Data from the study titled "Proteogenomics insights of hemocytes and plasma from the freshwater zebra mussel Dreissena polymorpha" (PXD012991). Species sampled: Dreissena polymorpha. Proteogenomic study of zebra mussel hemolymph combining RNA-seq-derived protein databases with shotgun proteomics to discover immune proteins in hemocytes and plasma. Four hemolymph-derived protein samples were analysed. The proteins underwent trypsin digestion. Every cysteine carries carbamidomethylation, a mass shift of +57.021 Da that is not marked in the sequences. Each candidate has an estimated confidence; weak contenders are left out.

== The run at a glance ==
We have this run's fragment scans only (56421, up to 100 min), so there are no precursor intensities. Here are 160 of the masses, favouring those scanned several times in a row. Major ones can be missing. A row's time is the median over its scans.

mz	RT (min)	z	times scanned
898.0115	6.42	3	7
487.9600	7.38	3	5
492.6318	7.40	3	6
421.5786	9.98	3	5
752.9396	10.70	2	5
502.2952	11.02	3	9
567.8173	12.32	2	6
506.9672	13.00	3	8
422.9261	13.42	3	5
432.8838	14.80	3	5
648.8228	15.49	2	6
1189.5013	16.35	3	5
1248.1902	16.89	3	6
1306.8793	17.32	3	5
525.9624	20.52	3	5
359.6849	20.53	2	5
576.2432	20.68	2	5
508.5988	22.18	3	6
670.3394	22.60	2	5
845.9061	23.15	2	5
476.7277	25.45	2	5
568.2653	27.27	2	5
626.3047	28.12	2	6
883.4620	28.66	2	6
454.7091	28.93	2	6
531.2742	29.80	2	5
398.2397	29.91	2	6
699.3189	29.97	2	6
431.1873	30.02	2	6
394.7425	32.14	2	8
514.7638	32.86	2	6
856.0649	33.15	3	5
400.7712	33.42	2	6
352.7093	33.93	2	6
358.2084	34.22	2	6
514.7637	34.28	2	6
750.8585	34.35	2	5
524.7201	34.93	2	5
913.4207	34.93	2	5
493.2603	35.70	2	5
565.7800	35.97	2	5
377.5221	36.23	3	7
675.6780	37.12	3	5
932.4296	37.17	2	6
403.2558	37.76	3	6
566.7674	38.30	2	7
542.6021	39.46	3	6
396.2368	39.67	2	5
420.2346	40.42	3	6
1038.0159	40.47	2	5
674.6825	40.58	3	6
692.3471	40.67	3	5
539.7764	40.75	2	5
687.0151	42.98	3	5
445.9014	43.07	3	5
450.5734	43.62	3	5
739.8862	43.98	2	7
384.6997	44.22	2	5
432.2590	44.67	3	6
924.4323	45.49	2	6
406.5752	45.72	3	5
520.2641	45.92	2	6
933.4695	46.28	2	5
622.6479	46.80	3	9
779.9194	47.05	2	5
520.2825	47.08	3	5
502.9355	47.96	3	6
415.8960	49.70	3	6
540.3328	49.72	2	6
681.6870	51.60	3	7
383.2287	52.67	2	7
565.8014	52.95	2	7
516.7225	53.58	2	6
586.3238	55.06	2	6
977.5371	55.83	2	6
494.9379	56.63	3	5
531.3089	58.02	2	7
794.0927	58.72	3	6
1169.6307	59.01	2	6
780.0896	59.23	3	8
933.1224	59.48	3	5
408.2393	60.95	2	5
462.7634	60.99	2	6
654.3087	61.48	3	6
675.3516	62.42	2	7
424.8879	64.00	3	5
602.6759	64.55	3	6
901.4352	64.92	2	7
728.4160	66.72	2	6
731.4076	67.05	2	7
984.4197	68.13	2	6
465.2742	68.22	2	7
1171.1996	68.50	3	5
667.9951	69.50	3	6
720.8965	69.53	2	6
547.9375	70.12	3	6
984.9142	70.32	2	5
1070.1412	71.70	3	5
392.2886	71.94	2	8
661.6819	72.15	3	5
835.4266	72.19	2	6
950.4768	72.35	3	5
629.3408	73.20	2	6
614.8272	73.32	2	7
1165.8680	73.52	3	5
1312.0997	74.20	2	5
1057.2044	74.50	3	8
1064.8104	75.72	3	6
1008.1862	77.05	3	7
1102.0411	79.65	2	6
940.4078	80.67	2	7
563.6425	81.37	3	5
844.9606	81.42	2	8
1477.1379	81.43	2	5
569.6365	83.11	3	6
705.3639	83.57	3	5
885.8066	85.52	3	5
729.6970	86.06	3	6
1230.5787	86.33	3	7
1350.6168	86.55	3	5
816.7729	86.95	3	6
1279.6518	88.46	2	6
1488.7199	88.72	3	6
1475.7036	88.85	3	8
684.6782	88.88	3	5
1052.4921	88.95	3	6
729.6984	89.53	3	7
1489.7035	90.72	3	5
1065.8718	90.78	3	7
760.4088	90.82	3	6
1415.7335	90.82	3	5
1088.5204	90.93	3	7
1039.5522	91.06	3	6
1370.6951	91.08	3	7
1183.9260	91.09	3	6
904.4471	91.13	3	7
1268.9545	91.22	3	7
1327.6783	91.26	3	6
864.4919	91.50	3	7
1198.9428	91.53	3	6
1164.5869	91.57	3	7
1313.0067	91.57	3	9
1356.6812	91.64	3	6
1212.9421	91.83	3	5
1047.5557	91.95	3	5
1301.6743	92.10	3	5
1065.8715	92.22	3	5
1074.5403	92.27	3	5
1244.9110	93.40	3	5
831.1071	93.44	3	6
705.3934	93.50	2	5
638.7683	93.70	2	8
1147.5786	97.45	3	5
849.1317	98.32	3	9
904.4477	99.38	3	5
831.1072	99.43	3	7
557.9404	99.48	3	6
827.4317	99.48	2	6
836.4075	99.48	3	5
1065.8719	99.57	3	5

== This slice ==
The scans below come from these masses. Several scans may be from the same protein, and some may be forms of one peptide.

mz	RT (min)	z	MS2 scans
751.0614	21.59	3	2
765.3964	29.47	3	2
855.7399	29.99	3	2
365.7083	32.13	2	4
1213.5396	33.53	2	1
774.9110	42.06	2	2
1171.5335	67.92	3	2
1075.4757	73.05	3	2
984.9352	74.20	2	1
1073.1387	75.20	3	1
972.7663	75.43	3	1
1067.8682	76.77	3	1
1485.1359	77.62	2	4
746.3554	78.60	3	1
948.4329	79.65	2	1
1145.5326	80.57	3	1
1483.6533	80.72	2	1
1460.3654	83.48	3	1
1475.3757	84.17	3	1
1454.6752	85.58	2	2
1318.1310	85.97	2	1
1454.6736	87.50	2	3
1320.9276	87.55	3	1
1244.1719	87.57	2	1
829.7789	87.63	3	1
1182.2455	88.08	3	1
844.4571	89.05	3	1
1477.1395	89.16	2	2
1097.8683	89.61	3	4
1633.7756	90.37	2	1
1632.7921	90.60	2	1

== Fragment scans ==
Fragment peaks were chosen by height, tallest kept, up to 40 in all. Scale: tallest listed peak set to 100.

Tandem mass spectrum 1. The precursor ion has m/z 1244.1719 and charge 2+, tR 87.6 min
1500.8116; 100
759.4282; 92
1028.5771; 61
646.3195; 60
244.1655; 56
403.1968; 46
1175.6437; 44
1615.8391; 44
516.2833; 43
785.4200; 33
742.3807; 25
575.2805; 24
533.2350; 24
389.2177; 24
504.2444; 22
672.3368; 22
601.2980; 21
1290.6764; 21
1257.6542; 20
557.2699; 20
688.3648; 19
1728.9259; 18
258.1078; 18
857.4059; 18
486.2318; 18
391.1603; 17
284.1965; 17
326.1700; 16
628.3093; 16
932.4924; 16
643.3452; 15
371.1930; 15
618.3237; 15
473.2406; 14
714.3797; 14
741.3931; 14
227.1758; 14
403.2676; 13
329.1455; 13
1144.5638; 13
Top candidate: ILGFADAAIDPIDFPTAPAYAIPK [good]
Protein: acetyl-CoA C-acetyltransferase (DPMN_055698, A0A9D4CQF0)
Interpreted peaks: 244.1655 = y2, 1028.5771 = y10, 1175.6437 = y11, 1290.6764 = y12, 1500.8116 = y14, 1615.8391 = y15, 1728.9259 = y16, 227.1758 = b2, 284.1965 = b3, 688.3648 = b7, 741.3931 = b8-H2O, 258.1078 = internal ADA, 326.1700 = internal IDP, 329.1455 = internal ADAA, 371.1930 = internal DAAI, 389.2177 = internal LGFA, 391.1603 = internal GFAD, 403.1968 = internal APAY, 473.2406 = internal PIDF, 516.2833 = internal PAYAI, 601.2980 = internal PTAPAY

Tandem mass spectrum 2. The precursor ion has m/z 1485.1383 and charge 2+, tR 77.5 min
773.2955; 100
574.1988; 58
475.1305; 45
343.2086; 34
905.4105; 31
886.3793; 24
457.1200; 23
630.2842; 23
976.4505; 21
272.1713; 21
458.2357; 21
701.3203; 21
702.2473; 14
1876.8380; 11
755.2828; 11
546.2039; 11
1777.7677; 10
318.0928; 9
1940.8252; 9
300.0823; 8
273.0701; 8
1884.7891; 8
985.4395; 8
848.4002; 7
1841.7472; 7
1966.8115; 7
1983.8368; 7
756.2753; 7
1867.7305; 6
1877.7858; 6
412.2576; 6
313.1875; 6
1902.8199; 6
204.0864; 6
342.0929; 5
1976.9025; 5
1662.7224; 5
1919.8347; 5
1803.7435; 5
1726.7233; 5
Top candidate: (ac)-CDEDVAALVIDNGSGM(ox)CKAGFAGDDAPR [good]
Protein: a variant or close relative of Actin (DPMN_090958, A0A9D4QYS5)
Interpreted peaks: 272.1713 = y2, 343.2086 = y3, 458.2357 = y4, 630.2842 = y6, 701.3203 = y7, 905.4105 = y9, 976.4505 = y10, 1726.7233 = y17, 1841.7472 = y18, 1662.7224 = y17-CH4SO

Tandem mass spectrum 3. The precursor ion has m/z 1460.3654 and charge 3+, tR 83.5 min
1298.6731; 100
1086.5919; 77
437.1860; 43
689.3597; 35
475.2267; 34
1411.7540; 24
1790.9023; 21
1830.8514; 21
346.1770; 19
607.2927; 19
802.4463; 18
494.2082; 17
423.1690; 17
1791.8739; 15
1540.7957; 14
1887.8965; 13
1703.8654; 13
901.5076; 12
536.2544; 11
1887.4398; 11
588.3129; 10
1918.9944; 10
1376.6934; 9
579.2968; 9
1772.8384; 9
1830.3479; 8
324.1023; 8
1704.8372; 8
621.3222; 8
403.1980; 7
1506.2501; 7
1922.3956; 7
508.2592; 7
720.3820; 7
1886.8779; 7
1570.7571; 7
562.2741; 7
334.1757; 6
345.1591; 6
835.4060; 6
Top candidate: LCYVALDFEQEMQTAASSSSLEKSYELPDGQVITIGNER [firm]
Protein: a variant or close relative of Actin (DPMN_090958, A0A9D4QYS5)
Interpreted peaks: 475.2267 = y4, 588.3129 = y5, 689.3597 = y6, 802.4463 = y7, 901.5076 = y8, 1086.5919 = y10, 1298.6731 = y12, 1411.7540 = y13, 1540.7957 = y14, 1703.8654 = y15, 1790.9023 = y16, 1918.9944 = y17, 1376.6934 = y26++, 1506.2501 = y28++, 1570.7571 = y29++, 1772.8384 = y32++, 1830.3479 = y33++, 1886.8779 = y34++, 1922.3956 = y35++, 437.1860 = b3, 536.2544 = b4, 607.2927 = b5, 720.3820 = b6, 835.4060 = b7, 1887.8965 = b34-NH3++, 508.2592 = a4, 579.2968 = a5, 324.1023 = internal CY, 334.1757 = internal YVA, 423.1690 = internal CYV, 494.2082 = internal CYVA, 1830.8514 = y33++ isotope

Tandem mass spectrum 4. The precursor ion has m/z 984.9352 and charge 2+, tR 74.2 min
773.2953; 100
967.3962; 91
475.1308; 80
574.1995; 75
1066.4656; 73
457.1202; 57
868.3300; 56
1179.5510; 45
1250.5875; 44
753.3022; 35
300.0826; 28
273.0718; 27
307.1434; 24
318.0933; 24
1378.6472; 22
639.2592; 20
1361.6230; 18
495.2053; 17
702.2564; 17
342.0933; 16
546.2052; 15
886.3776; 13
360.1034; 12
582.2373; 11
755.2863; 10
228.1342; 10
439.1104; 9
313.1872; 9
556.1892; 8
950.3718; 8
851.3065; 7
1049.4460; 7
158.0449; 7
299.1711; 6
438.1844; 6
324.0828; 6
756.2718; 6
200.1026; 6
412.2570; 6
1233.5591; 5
Top candidate: DDSDFPPIVLDNGSGMCK selected as M+2 [fair]; alternatively DDSDFPPILVDNGSGMCK selected as M+2 [speculative]
These differ by one swap of neighbours.
Protein: a variant or close relative of Actin (DPMN_090958, A0A9D4QYS5), if the peptide is right
Interpreted peaks (best match): 307.1434 = y2, 438.1844 = y3, 495.2053 = y4, 582.2373 = y5, 639.2592 = y6, 753.3022 = y7, 868.3300 = y8, 318.0933 = b3, 851.3065 = y8-NH3, 300.0826 = b3-H2O

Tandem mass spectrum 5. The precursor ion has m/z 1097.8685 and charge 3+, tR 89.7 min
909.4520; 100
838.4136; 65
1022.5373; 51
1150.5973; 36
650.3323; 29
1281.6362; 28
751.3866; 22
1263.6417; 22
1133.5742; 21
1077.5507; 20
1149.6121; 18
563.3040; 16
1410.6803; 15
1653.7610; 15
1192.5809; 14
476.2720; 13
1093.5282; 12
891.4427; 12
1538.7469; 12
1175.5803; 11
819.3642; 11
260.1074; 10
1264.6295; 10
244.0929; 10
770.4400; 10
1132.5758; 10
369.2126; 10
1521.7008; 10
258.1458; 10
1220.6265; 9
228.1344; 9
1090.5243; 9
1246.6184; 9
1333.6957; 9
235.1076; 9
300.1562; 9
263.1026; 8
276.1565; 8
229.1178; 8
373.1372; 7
Top candidate: DIKEK(carb)LCYVALDFDQEMQIASTSSSLEK [tentative]; alternatively DIK(carb)EKLCYVALDFDQEMQIASTSSSLEK [tentative]
Too few site-determining ions to place the modification firmly.
Protein: a variant or close relative of Actin (DPMN_090958, A0A9D4QYS5)
Interpreted peaks (best match): 276.1565 = y2, 476.2720 = y4, 563.3040 = y5, 650.3323 = y6, 751.3866 = y7, 838.4136 = y8, 909.4520 = y9, 1022.5373 = y10, 1150.5973 = y11, 1281.6362 = y12, 1410.6803 = y13, 1538.7469 = y14, 1653.7610 = y15, 229.1178 = b2, 770.4400 = b6, 1093.5282 = b8, 1263.6417 = b10, 258.1458 = y2-H2O, 891.4427 = y9-H2O, 1132.5758 = y11-H2O, 1133.5742 = y11-NH3, 1521.7008 = y14-NH3, 1175.5803 = b9-NH3, 1246.6184 = b10-NH3, 235.1076 = internal DF-CO, 244.0929 = internal DQ, 260.1074 = internal MQ, 263.1026 = internal DF, 300.1562 = internal ALD, 373.1372 = internal DQE

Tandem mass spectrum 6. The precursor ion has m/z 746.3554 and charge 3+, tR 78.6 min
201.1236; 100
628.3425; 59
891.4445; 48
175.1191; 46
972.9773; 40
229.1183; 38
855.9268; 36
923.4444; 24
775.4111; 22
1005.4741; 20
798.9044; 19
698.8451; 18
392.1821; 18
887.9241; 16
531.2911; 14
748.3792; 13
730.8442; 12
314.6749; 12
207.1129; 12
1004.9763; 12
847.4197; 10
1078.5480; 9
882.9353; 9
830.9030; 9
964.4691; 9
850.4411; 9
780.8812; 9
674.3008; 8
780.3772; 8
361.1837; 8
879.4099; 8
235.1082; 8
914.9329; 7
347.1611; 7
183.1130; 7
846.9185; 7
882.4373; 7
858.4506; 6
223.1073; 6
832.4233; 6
Top candidate: no reliable match

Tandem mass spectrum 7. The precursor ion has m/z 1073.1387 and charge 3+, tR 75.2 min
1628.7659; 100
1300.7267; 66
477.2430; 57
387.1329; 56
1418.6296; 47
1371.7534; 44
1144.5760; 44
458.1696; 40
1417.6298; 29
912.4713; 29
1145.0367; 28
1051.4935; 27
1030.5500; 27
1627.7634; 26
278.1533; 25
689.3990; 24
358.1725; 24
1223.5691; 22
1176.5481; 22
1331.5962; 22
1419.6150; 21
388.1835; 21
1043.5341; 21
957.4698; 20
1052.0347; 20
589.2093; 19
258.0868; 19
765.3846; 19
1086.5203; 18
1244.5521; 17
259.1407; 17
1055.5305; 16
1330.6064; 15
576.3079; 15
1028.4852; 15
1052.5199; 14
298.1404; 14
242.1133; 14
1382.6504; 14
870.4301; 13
Top candidate: CPEAMFQ(deam)PSFLGM(ox)ESAGIHETTYHSIMK selected as M+1 [speculative]; alternatively CPEAMFQPSFLGM(ox)ESAGIHETTYHSIMK selected as M+2 [speculative]
A deamidated peptide is hard to tell from a heavier isotope of the unmodified one.
Protein: a variant or close relative of Actin (DPMN_090958, A0A9D4QYS5), if the peptide is right
Interpreted peaks (best match): 278.1533 = y2, 1176.5481 = y21++, 258.0868 = b2, 387.1329 = b3, 458.1696 = b4, 589.2093 = b5

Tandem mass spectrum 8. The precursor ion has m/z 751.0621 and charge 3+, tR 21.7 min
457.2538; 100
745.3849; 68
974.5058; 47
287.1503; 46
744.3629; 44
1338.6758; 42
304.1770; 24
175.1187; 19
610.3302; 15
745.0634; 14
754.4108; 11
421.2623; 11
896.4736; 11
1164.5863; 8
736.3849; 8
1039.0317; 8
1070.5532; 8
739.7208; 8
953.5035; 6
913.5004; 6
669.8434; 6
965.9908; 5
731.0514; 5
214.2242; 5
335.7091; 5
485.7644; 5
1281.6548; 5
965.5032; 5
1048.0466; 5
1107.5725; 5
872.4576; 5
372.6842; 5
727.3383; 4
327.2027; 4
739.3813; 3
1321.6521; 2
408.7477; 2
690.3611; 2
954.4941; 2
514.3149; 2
Top candidate: FRPIRQDGPGGPTKPGTQGER [firm]
Protein: 40S ribosomal protein S26 (DPMN_188718, A0A9D4IAB1)
Interpreted peaks: 175.1187 = y1, 744.3629 = y7, 372.6842 = y7++, 872.4576 = y8, 1070.5532 = y10, 1281.6548 = y13, 1338.6758 = y14, 669.8434 = y14++, 304.1770 = b2, 514.3149 = b4, 335.7091 = b5++, 913.5004 = b7, 457.2538 = b7++, 485.7644 = b8++, 690.3611 = b13++, 754.4108 = b14++, 974.5058 = b19++, 1039.0317 = b20++, 727.3383 = y7-NH3, 1321.6521 = y14-NH3, 287.1503 = b2-NH3, 896.4736 = b7-NH3, 953.5035 = b8-NH3, 1107.5725 = b10-NH3, 1164.5863 = b11-NH3, 965.5032 = b19-H2O++, 965.9908 = b19-NH3++, 745.0634 = parent-H2O+++, 745.3849 = parent-NH3+++, 327.2027 = internal PTK, 610.3302 = internal PIRQD

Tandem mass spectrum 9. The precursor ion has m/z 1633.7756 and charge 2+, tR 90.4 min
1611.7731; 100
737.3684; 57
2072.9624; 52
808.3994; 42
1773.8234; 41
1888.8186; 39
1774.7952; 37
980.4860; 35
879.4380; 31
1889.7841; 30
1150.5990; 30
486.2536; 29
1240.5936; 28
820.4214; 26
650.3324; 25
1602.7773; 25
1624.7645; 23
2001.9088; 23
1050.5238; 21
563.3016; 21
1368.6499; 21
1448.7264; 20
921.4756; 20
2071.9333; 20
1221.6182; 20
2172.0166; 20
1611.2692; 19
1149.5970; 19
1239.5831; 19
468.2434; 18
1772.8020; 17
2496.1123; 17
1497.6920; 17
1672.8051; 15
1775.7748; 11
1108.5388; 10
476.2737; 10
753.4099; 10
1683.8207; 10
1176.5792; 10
Top candidate: DIKEKLCYVALDFDQ(deam)EM(ox)QIASTSSSLEK selected as M+1 [tentative]; alternatively DIKEKLCYVALDFDQEM(ox)QIASTSSSLEK selected as M+2 [speculative]; alternatively DIKEKLCYVALDFDQEM(ox)Q(deam)IASTSSSLEK selected as M+1 [speculative]
A deamidated peptide is hard to tell from a heavier isotope of the unmodified one.
Protein: a variant or close relative of Actin (DPMN_090958, A0A9D4QYS5)
Interpreted peaks (best match): 476.2737 = y4, 563.3016 = y5, 650.3324 = y6, 1150.5990 = y11, 486.2536 = b4, 1050.5238 = b8, 1149.5970 = b9, 1448.7264 = b12, 468.2434 = b4-H2O, 1624.7645 = parent-NH3++

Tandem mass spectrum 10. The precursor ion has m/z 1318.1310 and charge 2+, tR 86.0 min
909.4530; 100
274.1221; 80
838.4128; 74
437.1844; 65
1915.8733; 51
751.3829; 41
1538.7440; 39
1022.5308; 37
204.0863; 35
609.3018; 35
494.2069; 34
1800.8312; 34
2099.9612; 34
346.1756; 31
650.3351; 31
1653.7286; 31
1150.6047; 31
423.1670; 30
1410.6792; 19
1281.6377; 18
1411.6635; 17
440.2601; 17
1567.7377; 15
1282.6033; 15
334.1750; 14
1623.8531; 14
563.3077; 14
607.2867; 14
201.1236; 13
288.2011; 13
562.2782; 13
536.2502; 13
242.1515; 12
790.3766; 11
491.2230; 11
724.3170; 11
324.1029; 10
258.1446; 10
Top candidate: LCYVALDFEQEMRTAASSSSLEK [good]
Protein: a variant or close relative of Actin (DPMN_090958, A0A9D4QYS5)
Interpreted peaks: 563.3077 = y5, 650.3351 = y6, 1800.8312 = y16, 1915.8733 = y17, 2099.9612 = y19, 274.1221 = b2, 437.1844 = b3, 536.2502 = b4, 607.2867 = b5, 258.1446 = y2-H2O, 334.1750 = internal YVA, 423.1670 = internal CYV, 494.2069 = internal CYVA

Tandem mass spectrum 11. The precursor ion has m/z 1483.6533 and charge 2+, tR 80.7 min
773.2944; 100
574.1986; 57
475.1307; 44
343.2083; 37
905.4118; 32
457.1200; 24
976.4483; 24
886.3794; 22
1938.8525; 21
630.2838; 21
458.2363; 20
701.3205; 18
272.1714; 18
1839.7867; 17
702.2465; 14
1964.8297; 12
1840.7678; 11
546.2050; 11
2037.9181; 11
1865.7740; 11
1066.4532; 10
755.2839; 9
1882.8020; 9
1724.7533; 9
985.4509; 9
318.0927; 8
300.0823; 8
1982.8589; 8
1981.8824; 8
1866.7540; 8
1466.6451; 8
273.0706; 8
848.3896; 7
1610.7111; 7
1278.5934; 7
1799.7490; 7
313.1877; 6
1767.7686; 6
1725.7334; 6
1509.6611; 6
Top candidate: (ac)-DDSDFPPIVLDNGSGMCKAGFAGDDAPR [good]
Protein: a variant or close relative of Actin (DPMN_090958, A0A9D4QYS5)
Interpreted peaks: 272.1714 = y2, 343.2083 = y3, 458.2363 = y4, 630.2838 = y6, 701.3205 = y7, 848.3896 = y8, 905.4118 = y9, 976.4483 = y10, 1938.8525 = y19, 2037.9181 = y20, 273.0706 = b2, 475.1307 = b4, 457.1200 = b4-H2O, 300.0823 = internal DSD-H2O, 318.0927 = internal DSD

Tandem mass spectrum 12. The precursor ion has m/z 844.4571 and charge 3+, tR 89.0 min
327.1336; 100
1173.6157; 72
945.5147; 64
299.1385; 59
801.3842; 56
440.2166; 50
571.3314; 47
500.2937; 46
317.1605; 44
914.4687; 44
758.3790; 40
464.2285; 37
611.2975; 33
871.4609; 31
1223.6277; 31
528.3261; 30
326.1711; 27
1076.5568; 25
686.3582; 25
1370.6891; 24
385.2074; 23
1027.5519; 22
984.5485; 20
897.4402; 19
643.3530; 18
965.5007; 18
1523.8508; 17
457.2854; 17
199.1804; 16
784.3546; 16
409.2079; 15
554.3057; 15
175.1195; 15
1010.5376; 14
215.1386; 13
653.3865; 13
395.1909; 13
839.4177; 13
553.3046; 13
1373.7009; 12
Top candidate: YYILPDSLPLDTLLIDDAPK(carb)GR [good]
Protein: Small nuclear ribonucleoprotein Sm D1 (DPMN_171208, A0A9D4DXN8)
Interpreted peaks: 175.1195 = y1, 500.2937 = y4, 571.3314 = y5, 686.3582 = y6, 801.3842 = y7, 914.4687 = y8, 1027.5519 = y9, 327.1336 = b2, 440.2166 = b3, 553.3046 = b4, 965.5007 = b8, 554.3057 = y5-NH3, 784.3546 = y7-NH3, 897.4402 = y8-NH3, 1373.7009 = b12-H2O, 299.1385 = a2, 215.1386 = internal TL, 326.1711 = internal LPD, 653.3865 = internal PLDTLL

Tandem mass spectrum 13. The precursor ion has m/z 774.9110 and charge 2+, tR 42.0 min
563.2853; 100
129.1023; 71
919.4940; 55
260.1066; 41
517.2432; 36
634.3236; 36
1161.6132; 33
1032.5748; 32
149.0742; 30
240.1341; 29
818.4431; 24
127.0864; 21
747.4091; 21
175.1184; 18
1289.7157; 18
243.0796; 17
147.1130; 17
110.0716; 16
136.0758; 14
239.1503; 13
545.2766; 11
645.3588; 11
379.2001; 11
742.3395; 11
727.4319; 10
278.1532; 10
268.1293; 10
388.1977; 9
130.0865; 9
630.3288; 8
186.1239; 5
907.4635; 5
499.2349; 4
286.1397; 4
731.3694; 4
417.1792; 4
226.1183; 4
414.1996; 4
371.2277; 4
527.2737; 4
Top candidate: MQKEITALAPSTMK [firm]
Protein: a variant or close relative of Actin (DPMN_090958, A0A9D4QYS5)
Interpreted peaks: 147.1130 = y1, 278.1532 = y2, 379.2001 = y3, 563.2853 = y5, 634.3236 = y6, 747.4091 = y7, 818.4431 = y8, 919.4940 = y9, 1032.5748 = y10, 1161.6132 = y11, 1289.7157 = y12, 645.3588 = y12++, 260.1066 = b2, 388.1977 = b3, 517.2432 = b4, 630.3288 = b5, 731.3694 = b6, 129.1023 = y1-H2O, 130.0865 = y1-NH3, 545.2766 = y5-H2O, 243.0796 = b2-NH3, 499.2349 = b4-H2O, 268.1293 = internal PST-H2O, 286.1397 = internal PST, 371.2277 = internal KEI, 417.1792 = internal PSTM

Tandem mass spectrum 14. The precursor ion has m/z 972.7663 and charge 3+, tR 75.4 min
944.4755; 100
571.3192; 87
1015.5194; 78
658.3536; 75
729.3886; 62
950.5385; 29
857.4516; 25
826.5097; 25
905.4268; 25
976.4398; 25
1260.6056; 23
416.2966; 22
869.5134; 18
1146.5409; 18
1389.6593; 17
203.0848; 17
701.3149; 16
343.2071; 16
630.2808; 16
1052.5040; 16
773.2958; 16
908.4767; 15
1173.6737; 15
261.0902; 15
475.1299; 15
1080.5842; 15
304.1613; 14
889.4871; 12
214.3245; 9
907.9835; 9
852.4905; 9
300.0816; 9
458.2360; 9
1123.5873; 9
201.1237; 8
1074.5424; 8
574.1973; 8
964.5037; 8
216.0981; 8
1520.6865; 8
Top candidate: AMEAGGQTTFCLQMENMASQASPGIER selected as M+1 [good]
Protein: Alpha-2-macroglobulin (DPMN_107739, A0A9D4K7I7)
Interpreted peaks: 304.1613 = y2, 571.3192 = y5, 658.3536 = y6, 729.3886 = y7, 857.4516 = y8, 944.4755 = y9, 1015.5194 = y10, 1260.6056 = y12, 1389.6593 = y13, 1520.6865 = y14, 203.0848 = b2, 216.0981 = internal SQ, 261.0902 = internal ME

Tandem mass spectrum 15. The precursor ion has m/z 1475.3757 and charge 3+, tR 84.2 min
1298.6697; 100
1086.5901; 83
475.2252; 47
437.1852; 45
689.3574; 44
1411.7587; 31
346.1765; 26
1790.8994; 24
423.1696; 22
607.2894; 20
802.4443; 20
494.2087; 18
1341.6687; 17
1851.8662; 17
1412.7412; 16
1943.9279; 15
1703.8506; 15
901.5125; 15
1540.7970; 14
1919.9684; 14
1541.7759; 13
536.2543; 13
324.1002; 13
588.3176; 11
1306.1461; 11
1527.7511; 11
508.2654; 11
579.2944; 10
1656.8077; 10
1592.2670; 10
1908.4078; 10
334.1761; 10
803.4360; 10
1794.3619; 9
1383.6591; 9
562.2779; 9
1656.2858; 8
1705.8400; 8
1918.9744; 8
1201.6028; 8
Top candidate: LCYVALDFDQEM(ox)QIASTSSSLEKSYELPDGQVITIGNER selected as M+1 [fair]; alternatively LCYVALDFEQEM(ox)RTAASSSSLEKSYELPDGQVITIGNER selected as M+1 [speculative]
More than one peptide fits the precursor and some of the fragments.
Protein: a variant or close relative of Actin (DPMN_090958, A0A9D4QYS5), if the peptide is right
Interpreted peaks (best match): 475.2252 = y4, 588.3176 = y5, 689.3574 = y6, 802.4443 = y7, 901.5125 = y8, 1086.5901 = y10, 1201.6028 = y11, 1298.6697 = y12, 1411.7587 = y13, 1540.7970 = y14, 1703.8506 = y15, 1790.8994 = y16, 1918.9744 = y17, 437.1852 = b3, 536.2543 = b4, 607.2894 = b5, 579.2944 = a5, 324.1002 = internal CY, 334.1761 = internal YVA, 423.1696 = internal CYV, 494.2087 = internal CYVA, 1919.9684 = y17 isotope

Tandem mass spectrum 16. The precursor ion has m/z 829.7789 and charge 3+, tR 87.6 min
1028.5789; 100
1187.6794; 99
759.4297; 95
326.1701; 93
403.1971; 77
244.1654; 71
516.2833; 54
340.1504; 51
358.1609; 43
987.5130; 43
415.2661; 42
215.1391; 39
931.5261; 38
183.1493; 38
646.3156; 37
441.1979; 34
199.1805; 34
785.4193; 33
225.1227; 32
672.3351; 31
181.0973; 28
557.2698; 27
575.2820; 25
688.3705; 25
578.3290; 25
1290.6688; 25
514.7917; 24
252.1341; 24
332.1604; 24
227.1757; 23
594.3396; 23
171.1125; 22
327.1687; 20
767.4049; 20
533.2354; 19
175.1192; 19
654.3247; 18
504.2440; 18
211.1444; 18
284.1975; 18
Same neutral mass as scan 1, at another charge and at about the same time. Shared peaks include that scan's b2, b3, b7, y2, y10 and y12.
Top candidate: ILGFADAAIDPIDFPTAPAYAIPK [good]
Protein: acetyl-CoA C-acetyltransferase (DPMN_055698, A0A9D4CQF0)
Interpreted peaks: 244.1654 = y2, 931.5261 = y9, 1028.5789 = y10, 514.7917 = y10++, 1290.6688 = y12, 227.1757 = b2, 284.1975 = b3, 688.3705 = b7, 987.5130 = b10, 199.1805 = a2, 326.1701 = internal IDP, 332.1604 = internal PAY, 403.1971 = internal APAY, 441.1979 = internal DPID, 516.2833 = internal PAYAI

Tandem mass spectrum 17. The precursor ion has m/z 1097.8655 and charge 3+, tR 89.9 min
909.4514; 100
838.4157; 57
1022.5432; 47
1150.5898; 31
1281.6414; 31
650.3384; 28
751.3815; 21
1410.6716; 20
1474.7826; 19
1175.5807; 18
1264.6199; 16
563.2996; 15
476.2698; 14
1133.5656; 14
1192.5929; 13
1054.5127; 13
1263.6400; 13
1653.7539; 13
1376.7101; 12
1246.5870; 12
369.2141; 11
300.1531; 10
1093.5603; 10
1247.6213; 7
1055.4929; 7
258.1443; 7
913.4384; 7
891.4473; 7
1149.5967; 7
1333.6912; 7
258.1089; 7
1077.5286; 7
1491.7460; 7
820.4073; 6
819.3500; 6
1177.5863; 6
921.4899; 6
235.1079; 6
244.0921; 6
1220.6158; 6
Top candidate: DIKEK(carb)LCYVALDFDQEMQIASTSSSLEK [tentative]; alternatively DIK(carb)EKLCYVALDFDQEMQIASTSSSLEK [tentative]
Too few site-determining ions to place the modification firmly.
Protein: a variant or close relative of Actin (DPMN_090958, A0A9D4QYS5)
Interpreted peaks (best match): 476.2698 = y4, 563.2996 = y5, 650.3384 = y6, 751.3815 = y7, 838.4157 = y8, 909.4514 = y9, 1022.5432 = y10, 1150.5898 = y11, 1281.6414 = y12, 1410.6716 = y13, 1653.7539 = y15, 1192.5929 = b9, 1263.6400 = b10, 1376.7101 = b11, 1491.7460 = b12, 258.1443 = y2-H2O, 820.4073 = y8-H2O, 891.4473 = y9-H2O, 1133.5656 = y11-NH3, 1264.6199 = y12-NH3, 913.4384 = b7-NH3, 1175.5807 = b9-NH3, 244.0921 = internal DQ, 258.1089 = internal QE, 300.1531 = internal ALD

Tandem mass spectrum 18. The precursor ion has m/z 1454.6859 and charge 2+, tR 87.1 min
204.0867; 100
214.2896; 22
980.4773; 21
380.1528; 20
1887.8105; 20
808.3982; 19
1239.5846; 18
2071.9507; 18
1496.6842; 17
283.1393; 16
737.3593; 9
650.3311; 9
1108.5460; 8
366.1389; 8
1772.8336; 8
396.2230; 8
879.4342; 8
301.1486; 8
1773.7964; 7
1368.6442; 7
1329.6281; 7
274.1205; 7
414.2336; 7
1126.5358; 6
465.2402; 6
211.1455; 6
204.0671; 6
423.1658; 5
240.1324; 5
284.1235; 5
Top candidate: EKLCYVALDFEQEM(ox)RTAASSSSLEK [good]
Protein: a variant or close relative of Actin (DPMN_090958, A0A9D4QYS5)
Interpreted peaks: 650.3311 = y6, 737.3593 = y7, 808.3982 = y8, 879.4342 = y9, 980.4773 = y10, 1239.5846 = b10, 1368.6442 = b11, 1496.6842 = b12, 240.1324 = b2-H2O, 423.1658 = internal CYV

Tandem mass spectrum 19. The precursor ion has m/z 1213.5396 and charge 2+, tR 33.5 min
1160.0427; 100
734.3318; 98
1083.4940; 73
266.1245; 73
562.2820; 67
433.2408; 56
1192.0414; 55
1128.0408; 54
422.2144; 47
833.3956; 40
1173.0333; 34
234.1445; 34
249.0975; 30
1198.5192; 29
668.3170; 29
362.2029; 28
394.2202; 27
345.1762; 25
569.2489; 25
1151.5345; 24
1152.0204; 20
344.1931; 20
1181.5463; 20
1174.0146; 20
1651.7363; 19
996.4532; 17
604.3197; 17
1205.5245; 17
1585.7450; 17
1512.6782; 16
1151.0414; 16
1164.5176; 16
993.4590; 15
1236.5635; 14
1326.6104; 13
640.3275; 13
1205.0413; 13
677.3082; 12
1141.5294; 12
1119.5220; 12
Top candidate: HQGVM(ox)VGMGLKDCYVGDEAQSK selected as M+1 [good]
Protein: a variant or close relative of Actin (DPMN_090958, A0A9D4QYS5)
Interpreted peaks: 234.1445 = y2, 362.2029 = y3, 433.2408 = y4, 562.2820 = y5, 677.3082 = y6, 734.3318 = y7, 833.3956 = y8, 996.4532 = y9, 266.1245 = b2, 422.2144 = b4, 569.2489 = b5, 668.3170 = b6, 344.1931 = y3-H2O, 345.1762 = y3-NH3, 249.0975 = b2-NH3, 604.3197 = b6-CH4SO, 394.2202 = a4

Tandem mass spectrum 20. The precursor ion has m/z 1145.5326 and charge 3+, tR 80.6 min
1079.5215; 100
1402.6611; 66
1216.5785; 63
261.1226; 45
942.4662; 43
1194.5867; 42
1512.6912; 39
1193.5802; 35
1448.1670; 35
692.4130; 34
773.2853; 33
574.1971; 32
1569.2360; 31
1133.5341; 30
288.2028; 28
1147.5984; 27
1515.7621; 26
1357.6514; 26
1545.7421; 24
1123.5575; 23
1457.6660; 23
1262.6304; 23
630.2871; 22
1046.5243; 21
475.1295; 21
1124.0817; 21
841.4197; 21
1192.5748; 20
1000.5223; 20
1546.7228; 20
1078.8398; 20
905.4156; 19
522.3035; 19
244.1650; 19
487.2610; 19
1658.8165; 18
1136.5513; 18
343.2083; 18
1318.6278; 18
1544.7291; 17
Top candidate: YPVEHGVVTN(deam)WDDM(ox)EKIWHHTFYNELR selected as M+2 [tentative]; alternatively YPVEHGVVTNWDDM(ox)EKIWHHTFYNELR selected as M+3 [speculative]
A deamidated peptide is hard to tell from a heavier isotope of the unmodified one.
Protein: a variant or close relative of Actin (DPMN_090958, A0A9D4QYS5)
Interpreted peaks (best match): 288.2028 = y2, 841.4197 = y6, 942.4662 = y7, 1079.5215 = y8, 1216.5785 = y9, 1402.6611 = y10, 261.1226 = b2

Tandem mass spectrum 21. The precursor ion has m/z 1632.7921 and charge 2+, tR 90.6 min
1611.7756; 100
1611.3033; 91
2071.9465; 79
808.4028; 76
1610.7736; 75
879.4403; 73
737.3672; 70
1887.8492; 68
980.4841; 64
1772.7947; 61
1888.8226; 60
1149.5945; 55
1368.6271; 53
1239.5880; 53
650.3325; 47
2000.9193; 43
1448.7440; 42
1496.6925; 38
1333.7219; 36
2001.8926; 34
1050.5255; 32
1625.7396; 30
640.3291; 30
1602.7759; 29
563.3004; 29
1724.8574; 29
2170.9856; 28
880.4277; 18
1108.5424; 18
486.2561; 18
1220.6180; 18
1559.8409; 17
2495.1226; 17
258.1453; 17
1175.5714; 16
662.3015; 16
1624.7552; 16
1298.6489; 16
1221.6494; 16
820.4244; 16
Top candidate: DIKEKLCYVALDFDQEM(ox)QIASTSSSLEK [good]
Protein: a variant or close relative of Actin (DPMN_090958, A0A9D4QYS5)
Interpreted peaks: 563.3004 = y5, 650.3325 = y6, 486.2561 = b4, 1050.5255 = b8, 1149.5945 = b9, 1220.6180 = b10, 1333.7219 = b11, 1448.7440 = b12, 258.1453 = y2-H2O

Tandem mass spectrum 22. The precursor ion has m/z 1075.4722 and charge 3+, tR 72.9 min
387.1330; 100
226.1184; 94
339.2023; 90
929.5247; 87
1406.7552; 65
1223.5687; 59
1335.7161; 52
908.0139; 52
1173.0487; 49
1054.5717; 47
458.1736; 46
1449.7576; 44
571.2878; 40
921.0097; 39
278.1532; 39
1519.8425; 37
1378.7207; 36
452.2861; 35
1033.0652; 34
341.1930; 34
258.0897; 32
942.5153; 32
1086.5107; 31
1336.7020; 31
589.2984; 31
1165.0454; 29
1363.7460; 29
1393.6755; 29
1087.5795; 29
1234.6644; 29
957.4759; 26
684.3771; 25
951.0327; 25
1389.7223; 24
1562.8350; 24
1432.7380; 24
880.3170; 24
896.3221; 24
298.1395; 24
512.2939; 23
Top candidate: CPESM(ox)FQPSFLGM(ox)ESAGIHETTYNSIMK [good]
Protein: a variant or close relative of Actin (DPMN_090958, A0A9D4QYS5)
Interpreted peaks: 278.1532 = y2, 957.4759 = y8, 1086.5107 = y9, 1223.5687 = y10, 1393.6755 = y12, 1165.0454 = y21++, 258.0897 = b2, 387.1330 = b3, 896.3221 = b7

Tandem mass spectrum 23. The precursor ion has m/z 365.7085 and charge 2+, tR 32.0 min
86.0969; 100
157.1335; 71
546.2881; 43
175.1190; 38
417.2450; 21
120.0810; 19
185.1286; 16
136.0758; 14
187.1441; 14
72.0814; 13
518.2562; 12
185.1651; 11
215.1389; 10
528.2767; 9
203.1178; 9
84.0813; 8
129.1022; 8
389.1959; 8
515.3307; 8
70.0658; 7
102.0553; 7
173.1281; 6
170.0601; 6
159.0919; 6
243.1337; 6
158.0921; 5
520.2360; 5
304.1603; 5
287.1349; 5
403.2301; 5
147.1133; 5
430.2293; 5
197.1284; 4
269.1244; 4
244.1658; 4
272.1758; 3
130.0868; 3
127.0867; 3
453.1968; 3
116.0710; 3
Top candidate: unassigned

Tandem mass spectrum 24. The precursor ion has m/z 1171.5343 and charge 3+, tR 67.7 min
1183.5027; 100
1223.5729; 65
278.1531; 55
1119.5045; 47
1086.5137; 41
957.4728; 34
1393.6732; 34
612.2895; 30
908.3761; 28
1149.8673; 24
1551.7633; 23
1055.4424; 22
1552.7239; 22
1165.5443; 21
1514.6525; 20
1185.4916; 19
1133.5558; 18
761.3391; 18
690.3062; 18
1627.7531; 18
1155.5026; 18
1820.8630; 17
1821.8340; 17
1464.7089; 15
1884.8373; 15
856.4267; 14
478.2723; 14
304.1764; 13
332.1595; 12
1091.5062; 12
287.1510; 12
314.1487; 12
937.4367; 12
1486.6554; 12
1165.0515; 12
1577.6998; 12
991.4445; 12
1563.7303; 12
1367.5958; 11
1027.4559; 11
Top candidate: FRCPESMFQPSFLGM(ox)ESAGIHETTYNSIMK selected as M+1 [firm]
Protein: a variant or close relative of Actin (DPMN_090958, A0A9D4QYS5)
Interpreted peaks: 278.1531 = y2, 478.2723 = y4, 856.4267 = y7, 957.4728 = y8, 1086.5137 = y9, 1223.5729 = y10, 612.2895 = y10++, 1393.6732 = y12, 1464.7089 = y13, 1551.7633 = y14, 1884.8373 = y17, 1165.0515 = y21++, 304.1764 = b2, 690.3062 = b5, 908.3761 = b7, 1055.4424 = b8, 1183.5027 = b9, 1367.5958 = b11, 1514.6525 = b12, 1627.7531 = b13, 287.1510 = b2-NH3, 1027.4559 = a8, 1155.5026 = a9, 1486.6554 = a12, 1149.8673 = parent-CH4SO+++, 1165.5443 = parent-NH3+++, 314.1487 = internal PSF-H2O, 332.1595 = internal PSF

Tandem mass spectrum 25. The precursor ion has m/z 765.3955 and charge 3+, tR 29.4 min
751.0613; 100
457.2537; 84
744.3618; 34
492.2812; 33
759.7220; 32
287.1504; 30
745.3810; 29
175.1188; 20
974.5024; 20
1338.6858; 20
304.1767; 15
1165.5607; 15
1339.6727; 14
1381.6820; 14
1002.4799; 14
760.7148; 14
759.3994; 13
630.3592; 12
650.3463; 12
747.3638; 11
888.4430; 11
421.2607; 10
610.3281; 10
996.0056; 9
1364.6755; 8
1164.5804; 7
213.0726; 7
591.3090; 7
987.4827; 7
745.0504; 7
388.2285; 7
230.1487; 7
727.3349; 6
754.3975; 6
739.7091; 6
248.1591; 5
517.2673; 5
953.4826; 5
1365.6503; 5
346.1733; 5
Top candidate: FRPIRQDGPGGPTK(carb)PGTQGER [tentative]
Protein: 40S ribosomal protein S26 (DPMN_188718, A0A9D4IAB1), if the peptide is right
Interpreted peaks: 175.1188 = y1, 744.3618 = y7, 1381.6820 = y14, 304.1767 = b2, 457.2537 = b7++, 591.3090 = b11++, 996.0056 = b19++, 727.3349 = y7-NH3, 287.1504 = b2-NH3, 1164.5804 = b11-NH3, 759.3994 = parent-H2O+++, 759.7220 = parent-NH3+++, 610.3281 = internal PIRQD

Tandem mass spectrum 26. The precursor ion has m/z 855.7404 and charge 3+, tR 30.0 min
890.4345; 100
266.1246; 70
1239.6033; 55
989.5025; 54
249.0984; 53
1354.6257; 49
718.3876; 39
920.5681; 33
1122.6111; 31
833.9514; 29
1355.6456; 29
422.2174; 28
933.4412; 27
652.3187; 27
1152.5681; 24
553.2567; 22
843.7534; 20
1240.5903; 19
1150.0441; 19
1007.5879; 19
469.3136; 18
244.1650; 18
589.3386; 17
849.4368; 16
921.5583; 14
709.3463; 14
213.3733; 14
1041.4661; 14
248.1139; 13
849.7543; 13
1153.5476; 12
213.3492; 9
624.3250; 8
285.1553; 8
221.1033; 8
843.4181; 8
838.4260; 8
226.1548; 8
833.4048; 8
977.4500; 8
Top candidate: HQGVMVGMGLKDCYVGDEAQSKR [firm]
Protein: a variant or close relative of Actin (DPMN_090958, A0A9D4QYS5)
Interpreted peaks: 589.3386 = y5, 718.3876 = y6, 833.4048 = y7, 890.4345 = y8, 989.5025 = y9, 1152.5681 = y10, 266.1246 = b2, 422.2174 = b4, 553.2567 = b5, 652.3187 = b6, 709.3463 = b7, 248.1139 = b2-H2O, 249.0984 = b2-NH3, 285.1553 = internal QGV

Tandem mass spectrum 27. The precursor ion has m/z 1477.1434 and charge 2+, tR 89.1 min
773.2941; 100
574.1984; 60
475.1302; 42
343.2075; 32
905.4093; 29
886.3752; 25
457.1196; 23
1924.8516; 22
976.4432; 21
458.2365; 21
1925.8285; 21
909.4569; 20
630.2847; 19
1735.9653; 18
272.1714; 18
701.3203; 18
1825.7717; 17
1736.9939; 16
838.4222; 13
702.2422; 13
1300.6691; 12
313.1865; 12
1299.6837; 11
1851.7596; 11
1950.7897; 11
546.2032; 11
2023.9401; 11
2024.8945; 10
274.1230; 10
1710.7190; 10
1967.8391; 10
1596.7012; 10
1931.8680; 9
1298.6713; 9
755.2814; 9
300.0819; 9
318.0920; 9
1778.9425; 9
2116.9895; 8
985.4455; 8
Against scan 2, the neutral mass is about 15.99 Da lighter. Shared peaks include that scan's y2, y3, y4, y6, y7, y9 and y10. Shifted by that mass: that scan's y17 to 1710.7190, y18 to 1825.7717.
Top candidate: (ac)-CDEDVAALVIDNGSGMCKAGFAGDDAPR [good]
Protein: a variant or close relative of Actin (DPMN_090958, A0A9D4QYS5)
Interpreted peaks: 272.1714 = y2, 343.2075 = y3, 458.2365 = y4, 630.2847 = y6, 701.3203 = y7, 905.4093 = y9, 976.4432 = y10, 1596.7012 = y16, 1710.7190 = y17, 1825.7717 = y18

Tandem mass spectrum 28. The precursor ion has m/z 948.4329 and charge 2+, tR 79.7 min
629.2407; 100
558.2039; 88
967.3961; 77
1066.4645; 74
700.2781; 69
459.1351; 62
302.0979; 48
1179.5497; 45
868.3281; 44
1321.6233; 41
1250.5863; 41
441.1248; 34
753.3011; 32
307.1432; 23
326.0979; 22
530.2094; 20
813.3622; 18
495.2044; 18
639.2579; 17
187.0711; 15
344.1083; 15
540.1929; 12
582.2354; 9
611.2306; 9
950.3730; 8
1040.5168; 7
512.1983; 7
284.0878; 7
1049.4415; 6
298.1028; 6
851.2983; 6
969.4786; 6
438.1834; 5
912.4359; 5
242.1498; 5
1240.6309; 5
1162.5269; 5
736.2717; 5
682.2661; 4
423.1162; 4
Top candidate: ADDGDVAALVVDNGSGMCK selected as M+2 [good]
Protein: a variant or close relative of Actin (DPMN_090958, A0A9D4QYS5)
Interpreted peaks: 307.1432 = y2, 438.1834 = y3, 495.2044 = y4, 582.2354 = y5, 639.2579 = y6, 753.3011 = y7, 868.3281 = y8, 967.3961 = y9, 1066.4645 = y10, 1179.5497 = y11, 1250.5863 = y12, 1321.6233 = y13, 187.0711 = b2, 302.0979 = b3, 736.2717 = y7-NH3, 851.2983 = y8-NH3, 950.3730 = y9-NH3, 1049.4415 = y10-NH3, 1162.5269 = y11-NH3, 284.0878 = b3-H2O, 242.1498 = internal VAA

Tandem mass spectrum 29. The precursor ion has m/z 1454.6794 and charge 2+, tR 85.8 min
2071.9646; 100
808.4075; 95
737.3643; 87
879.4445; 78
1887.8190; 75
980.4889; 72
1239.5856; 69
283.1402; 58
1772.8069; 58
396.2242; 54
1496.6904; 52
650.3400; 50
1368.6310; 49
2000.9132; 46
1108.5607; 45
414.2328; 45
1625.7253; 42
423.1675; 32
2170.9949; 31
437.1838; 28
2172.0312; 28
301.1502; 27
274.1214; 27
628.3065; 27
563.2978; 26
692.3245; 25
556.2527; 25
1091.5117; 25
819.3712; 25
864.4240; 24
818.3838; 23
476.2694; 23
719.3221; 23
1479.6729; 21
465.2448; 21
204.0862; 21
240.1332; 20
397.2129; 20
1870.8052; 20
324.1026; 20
Same precursor as scan 18. Shared peaks include that scan's b10, b11, b12, y6, y7, y8, y9 and y10.
Top candidate: EKLCYVALDFEQEM(ox)RTAASSSSLEK [good]
Protein: a variant or close relative of Actin (DPMN_090958, A0A9D4QYS5)
Interpreted peaks: 476.2694 = y4, 563.2978 = y5, 650.3400 = y6, 737.3643 = y7, 808.4075 = y8, 879.4445 = y9, 980.4889 = y10, 864.4240 = b7, 1239.5856 = b10, 1368.6310 = b11, 1496.6904 = b12, 1625.7253 = b13, 1772.8069 = b14, 2172.0312 = b18, 240.1332 = b2-H2O, 1479.6729 = b12-NH3, 274.1214 = internal LC, 324.1026 = internal CY, 423.1675 = internal CYV, 437.1838 = internal LCY

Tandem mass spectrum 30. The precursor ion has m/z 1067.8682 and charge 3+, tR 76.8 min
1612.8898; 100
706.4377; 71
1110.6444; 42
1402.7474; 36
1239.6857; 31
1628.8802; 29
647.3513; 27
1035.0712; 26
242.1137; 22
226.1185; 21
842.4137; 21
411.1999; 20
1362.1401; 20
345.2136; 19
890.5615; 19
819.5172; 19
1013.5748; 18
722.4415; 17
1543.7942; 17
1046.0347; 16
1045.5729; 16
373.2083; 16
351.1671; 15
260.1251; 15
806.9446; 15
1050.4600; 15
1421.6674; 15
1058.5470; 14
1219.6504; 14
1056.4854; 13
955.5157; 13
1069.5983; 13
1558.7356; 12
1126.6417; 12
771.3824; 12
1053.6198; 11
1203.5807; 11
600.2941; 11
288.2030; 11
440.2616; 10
Top candidate: TTGIVFDSGDGVSHVVPIYEGYALPHAIER selected as M+2 [tentative]
Protein: a variant or close relative of Actin (DPMN_090958, A0A9D4QYS5), if the peptide is right
Interpreted peaks: 1069.5983 = y9, 260.1251 = b3, 373.2083 = b4, 1050.4600 = b11, 242.1137 = b3-H2O, 345.2136 = a4

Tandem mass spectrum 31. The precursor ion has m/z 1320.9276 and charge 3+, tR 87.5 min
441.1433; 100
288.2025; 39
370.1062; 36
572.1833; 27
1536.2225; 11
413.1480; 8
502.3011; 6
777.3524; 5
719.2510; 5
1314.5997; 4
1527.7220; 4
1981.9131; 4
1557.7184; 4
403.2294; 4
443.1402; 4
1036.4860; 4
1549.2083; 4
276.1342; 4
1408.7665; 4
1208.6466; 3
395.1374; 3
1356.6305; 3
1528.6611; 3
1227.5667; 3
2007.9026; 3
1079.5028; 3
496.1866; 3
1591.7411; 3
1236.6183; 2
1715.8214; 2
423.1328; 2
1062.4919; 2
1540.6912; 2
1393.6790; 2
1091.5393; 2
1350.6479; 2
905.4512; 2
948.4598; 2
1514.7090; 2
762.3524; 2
Top candidate: CPEAMFQPSFLGMESAGIHETTYHSIMKCDVDIR selected as M+3 [tentative]; alternatively CPEAMFQ(deam)PSFLGMESAGIHETTYHSIMKCDVDIR selected as M+2 [speculative]
A deamidated peptide is hard to tell from a heavier isotope of the unmodified one.
Protein: a variant or close relative of Actin (DPMN_090958, A0A9D4QYS5), if the peptide is right
Interpreted peaks (best match): 288.2025 = y2, 403.2294 = y3, 502.3011 = y4, 777.3524 = y6, 905.4512 = y7, 1036.4860 = y8, 1236.6183 = y10, 1356.6305 = y11-NH3, 1079.5028 = y18-NH3++

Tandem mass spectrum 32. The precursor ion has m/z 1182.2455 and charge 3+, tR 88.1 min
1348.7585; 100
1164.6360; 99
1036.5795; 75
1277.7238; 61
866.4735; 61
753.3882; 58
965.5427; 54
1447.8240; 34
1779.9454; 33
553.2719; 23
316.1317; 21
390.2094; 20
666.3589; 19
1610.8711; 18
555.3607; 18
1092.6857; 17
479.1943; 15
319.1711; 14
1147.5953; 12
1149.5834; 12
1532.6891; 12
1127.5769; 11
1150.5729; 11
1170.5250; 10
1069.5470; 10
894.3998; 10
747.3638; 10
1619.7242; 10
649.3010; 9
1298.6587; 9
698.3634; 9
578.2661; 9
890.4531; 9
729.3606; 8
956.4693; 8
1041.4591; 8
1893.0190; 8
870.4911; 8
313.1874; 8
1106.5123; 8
Top candidate: EKM(diox)TQIMFETFNSPAM(ox)YVAIQAVLSLYASGR [tentative]; alternatively EKMTQIM(diox)FETFNSPAM(ox)YVAIQAVLSLYASGR [tentative]
Too few site-determining ions to place the modification firmly.
Protein: a variant or close relative of Actin (DPMN_090958, A0A9D4QYS5)
Interpreted peaks (best match): 319.1711 = y3, 390.2094 = y4, 553.2719 = y5, 666.3589 = y6, 753.3882 = y7, 866.4735 = y8, 965.5427 = y9, 1036.5795 = y10, 1164.6360 = y11, 1277.7238 = y12, 1348.7585 = y13, 1447.8240 = y14, 1610.8711 = y15, 894.3998 = b7, 1170.5250 = b9, 1532.6891 = b12, 1619.7242 = b13, 313.1874 = internal AIQ, 316.1317 = internal PAM(ox), 479.1943 = internal PAM(ox)Y, 578.2661 = internal PAM(ox)YV, 649.3010 = internal PAM(ox)YVA

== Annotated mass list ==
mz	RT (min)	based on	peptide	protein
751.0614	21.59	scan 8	FRPIRQDGPGGPTKPGTQGER	40S ribosomal protein S26 (A0A9D4IAB1)
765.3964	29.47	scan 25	FRPIRQDGPGGPTK(carb)PGTQGER (only a guess)	40S ribosomal protein S26 (A0A9D4IAB1), if the peptide is right
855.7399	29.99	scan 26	HQGVMVGMGLKDCYVGDEAQSKR	a variant or close relative of Actin (A0A9D4QYS5)
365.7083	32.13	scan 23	unknown	-
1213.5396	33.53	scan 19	HQGVM(ox)VGMGLKDCYVGDEAQSK selected as M+1	a variant or close relative of Actin (A0A9D4QYS5)
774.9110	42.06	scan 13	MQKEITALAPSTMK	a variant or close relative of Actin (A0A9D4QYS5)
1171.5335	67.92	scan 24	FRCPESMFQPSFLGM(ox)ESAGIHETTYNSIMK selected as M+1	a variant or close relative of Actin (A0A9D4QYS5)
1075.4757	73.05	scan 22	CPESM(ox)FQPSFLGM(ox)ESAGIHETTYNSIMK	a variant or close relative of Actin (A0A9D4QYS5)
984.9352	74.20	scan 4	DDSDFPPIVLDNGSGMCK selected as M+2 (uncertain)	a variant or close relative of Actin (A0A9D4QYS5), if the peptide is right
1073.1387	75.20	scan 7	CPEAMFQ(deam)PSFLGM(ox)ESAGIHETTYHSIMK selected as M+1 (only a guess)	a variant or close relative of Actin (A0A9D4QYS5), if the peptide is right
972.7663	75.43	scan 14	AMEAGGQTTFCLQMENMASQASPGIER selected as M+1	Alpha-2-macroglobulin (A0A9D4K7I7)
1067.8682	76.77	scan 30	TTGIVFDSGDGVSHVVPIYEGYALPHAIER selected as M+2 (only a guess)	a variant or close relative of Actin (A0A9D4QYS5), if the peptide is right
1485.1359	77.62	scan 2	(ac)-CDEDVAALVIDNGSGM(ox)CKAGFAGDDAPR	a variant or close relative of Actin (A0A9D4QYS5)
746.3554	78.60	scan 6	unknown	-
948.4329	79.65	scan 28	ADDGDVAALVVDNGSGMCK selected as M+2	a variant or close relative of Actin (A0A9D4QYS5)
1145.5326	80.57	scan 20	YPVEHGVVTN(deam)WDDM(ox)EKIWHHTFYNELR selected as M+2 (uncertain)	a variant or close relative of Actin (A0A9D4QYS5)
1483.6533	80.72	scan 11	(ac)-DDSDFPPIVLDNGSGMCKAGFAGDDAPR	a variant or close relative of Actin (A0A9D4QYS5)
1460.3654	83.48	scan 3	LCYVALDFEQEMQTAASSSSLEKSYELPDGQVITIGNER	a variant or close relative of Actin (A0A9D4QYS5)
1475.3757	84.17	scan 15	LCYVALDFDQEM(ox)QIASTSSSLEKSYELPDGQVITIGNER selected as M+1 (uncertain)	a variant or close relative of Actin (A0A9D4QYS5), if the peptide is right
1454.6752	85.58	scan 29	EKLCYVALDFEQEM(ox)RTAASSSSLEK	a variant or close relative of Actin (A0A9D4QYS5)
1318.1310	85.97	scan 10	LCYVALDFEQEMRTAASSSSLEK	a variant or close relative of Actin (A0A9D4QYS5)
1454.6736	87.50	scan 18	EKLCYVALDFEQEM(ox)RTAASSSSLEK	a variant or close relative of Actin (A0A9D4QYS5)
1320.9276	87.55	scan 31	CPEAMFQPSFLGMESAGIHETTYHSIMKCDVDIR selected as M+3 (only a guess)	a variant or close relative of Actin (A0A9D4QYS5), if the peptide is right
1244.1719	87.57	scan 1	ILGFADAAIDPIDFPTAPAYAIPK	acetyl-CoA C-acetyltransferase (A0A9D4CQF0)
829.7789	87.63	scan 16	ILGFADAAIDPIDFPTAPAYAIPK	acetyl-CoA C-acetyltransferase (A0A9D4CQF0)
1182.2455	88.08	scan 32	EKM(diox)TQIMFETFNSPAM(ox)YVAIQAVLSLYASGR (site uncertain)	a variant or close relative of Actin (A0A9D4QYS5)
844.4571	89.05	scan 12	YYILPDSLPLDTLLIDDAPK(carb)GR	Small nuclear ribonucleoprotein Sm D1 (A0A9D4DXN8)
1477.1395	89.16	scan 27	(ac)-CDEDVAALVIDNGSGMCKAGFAGDDAPR	a variant or close relative of Actin (A0A9D4QYS5)
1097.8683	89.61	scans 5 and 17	DIKEK(carb)LCYVALDFDQEMQIASTSSSLEK (site uncertain)	a variant or close relative of Actin (A0A9D4QYS5)
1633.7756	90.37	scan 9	DIKEKLCYVALDFDQ(deam)EM(ox)QIASTSSSLEK selected as M+1 (uncertain)	a variant or close relative of Actin (A0A9D4QYS5)
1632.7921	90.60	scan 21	DIKEKLCYVALDFDQEM(ox)QIASTSSSLEK	a variant or close relative of Actin (A0A9D4QYS5)

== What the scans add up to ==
- Scans 2, 3, 5, 9, 10, 11, 13, 17, 18, 19, 20, 21, 22, 24, 26, 27, 28, 29 and 32: 14 peptides of Actin (DPMN_090958, A0A9D4QYS5) or of its close relatives. Scans 4, 7, 15, 30 and 31 may belong here too.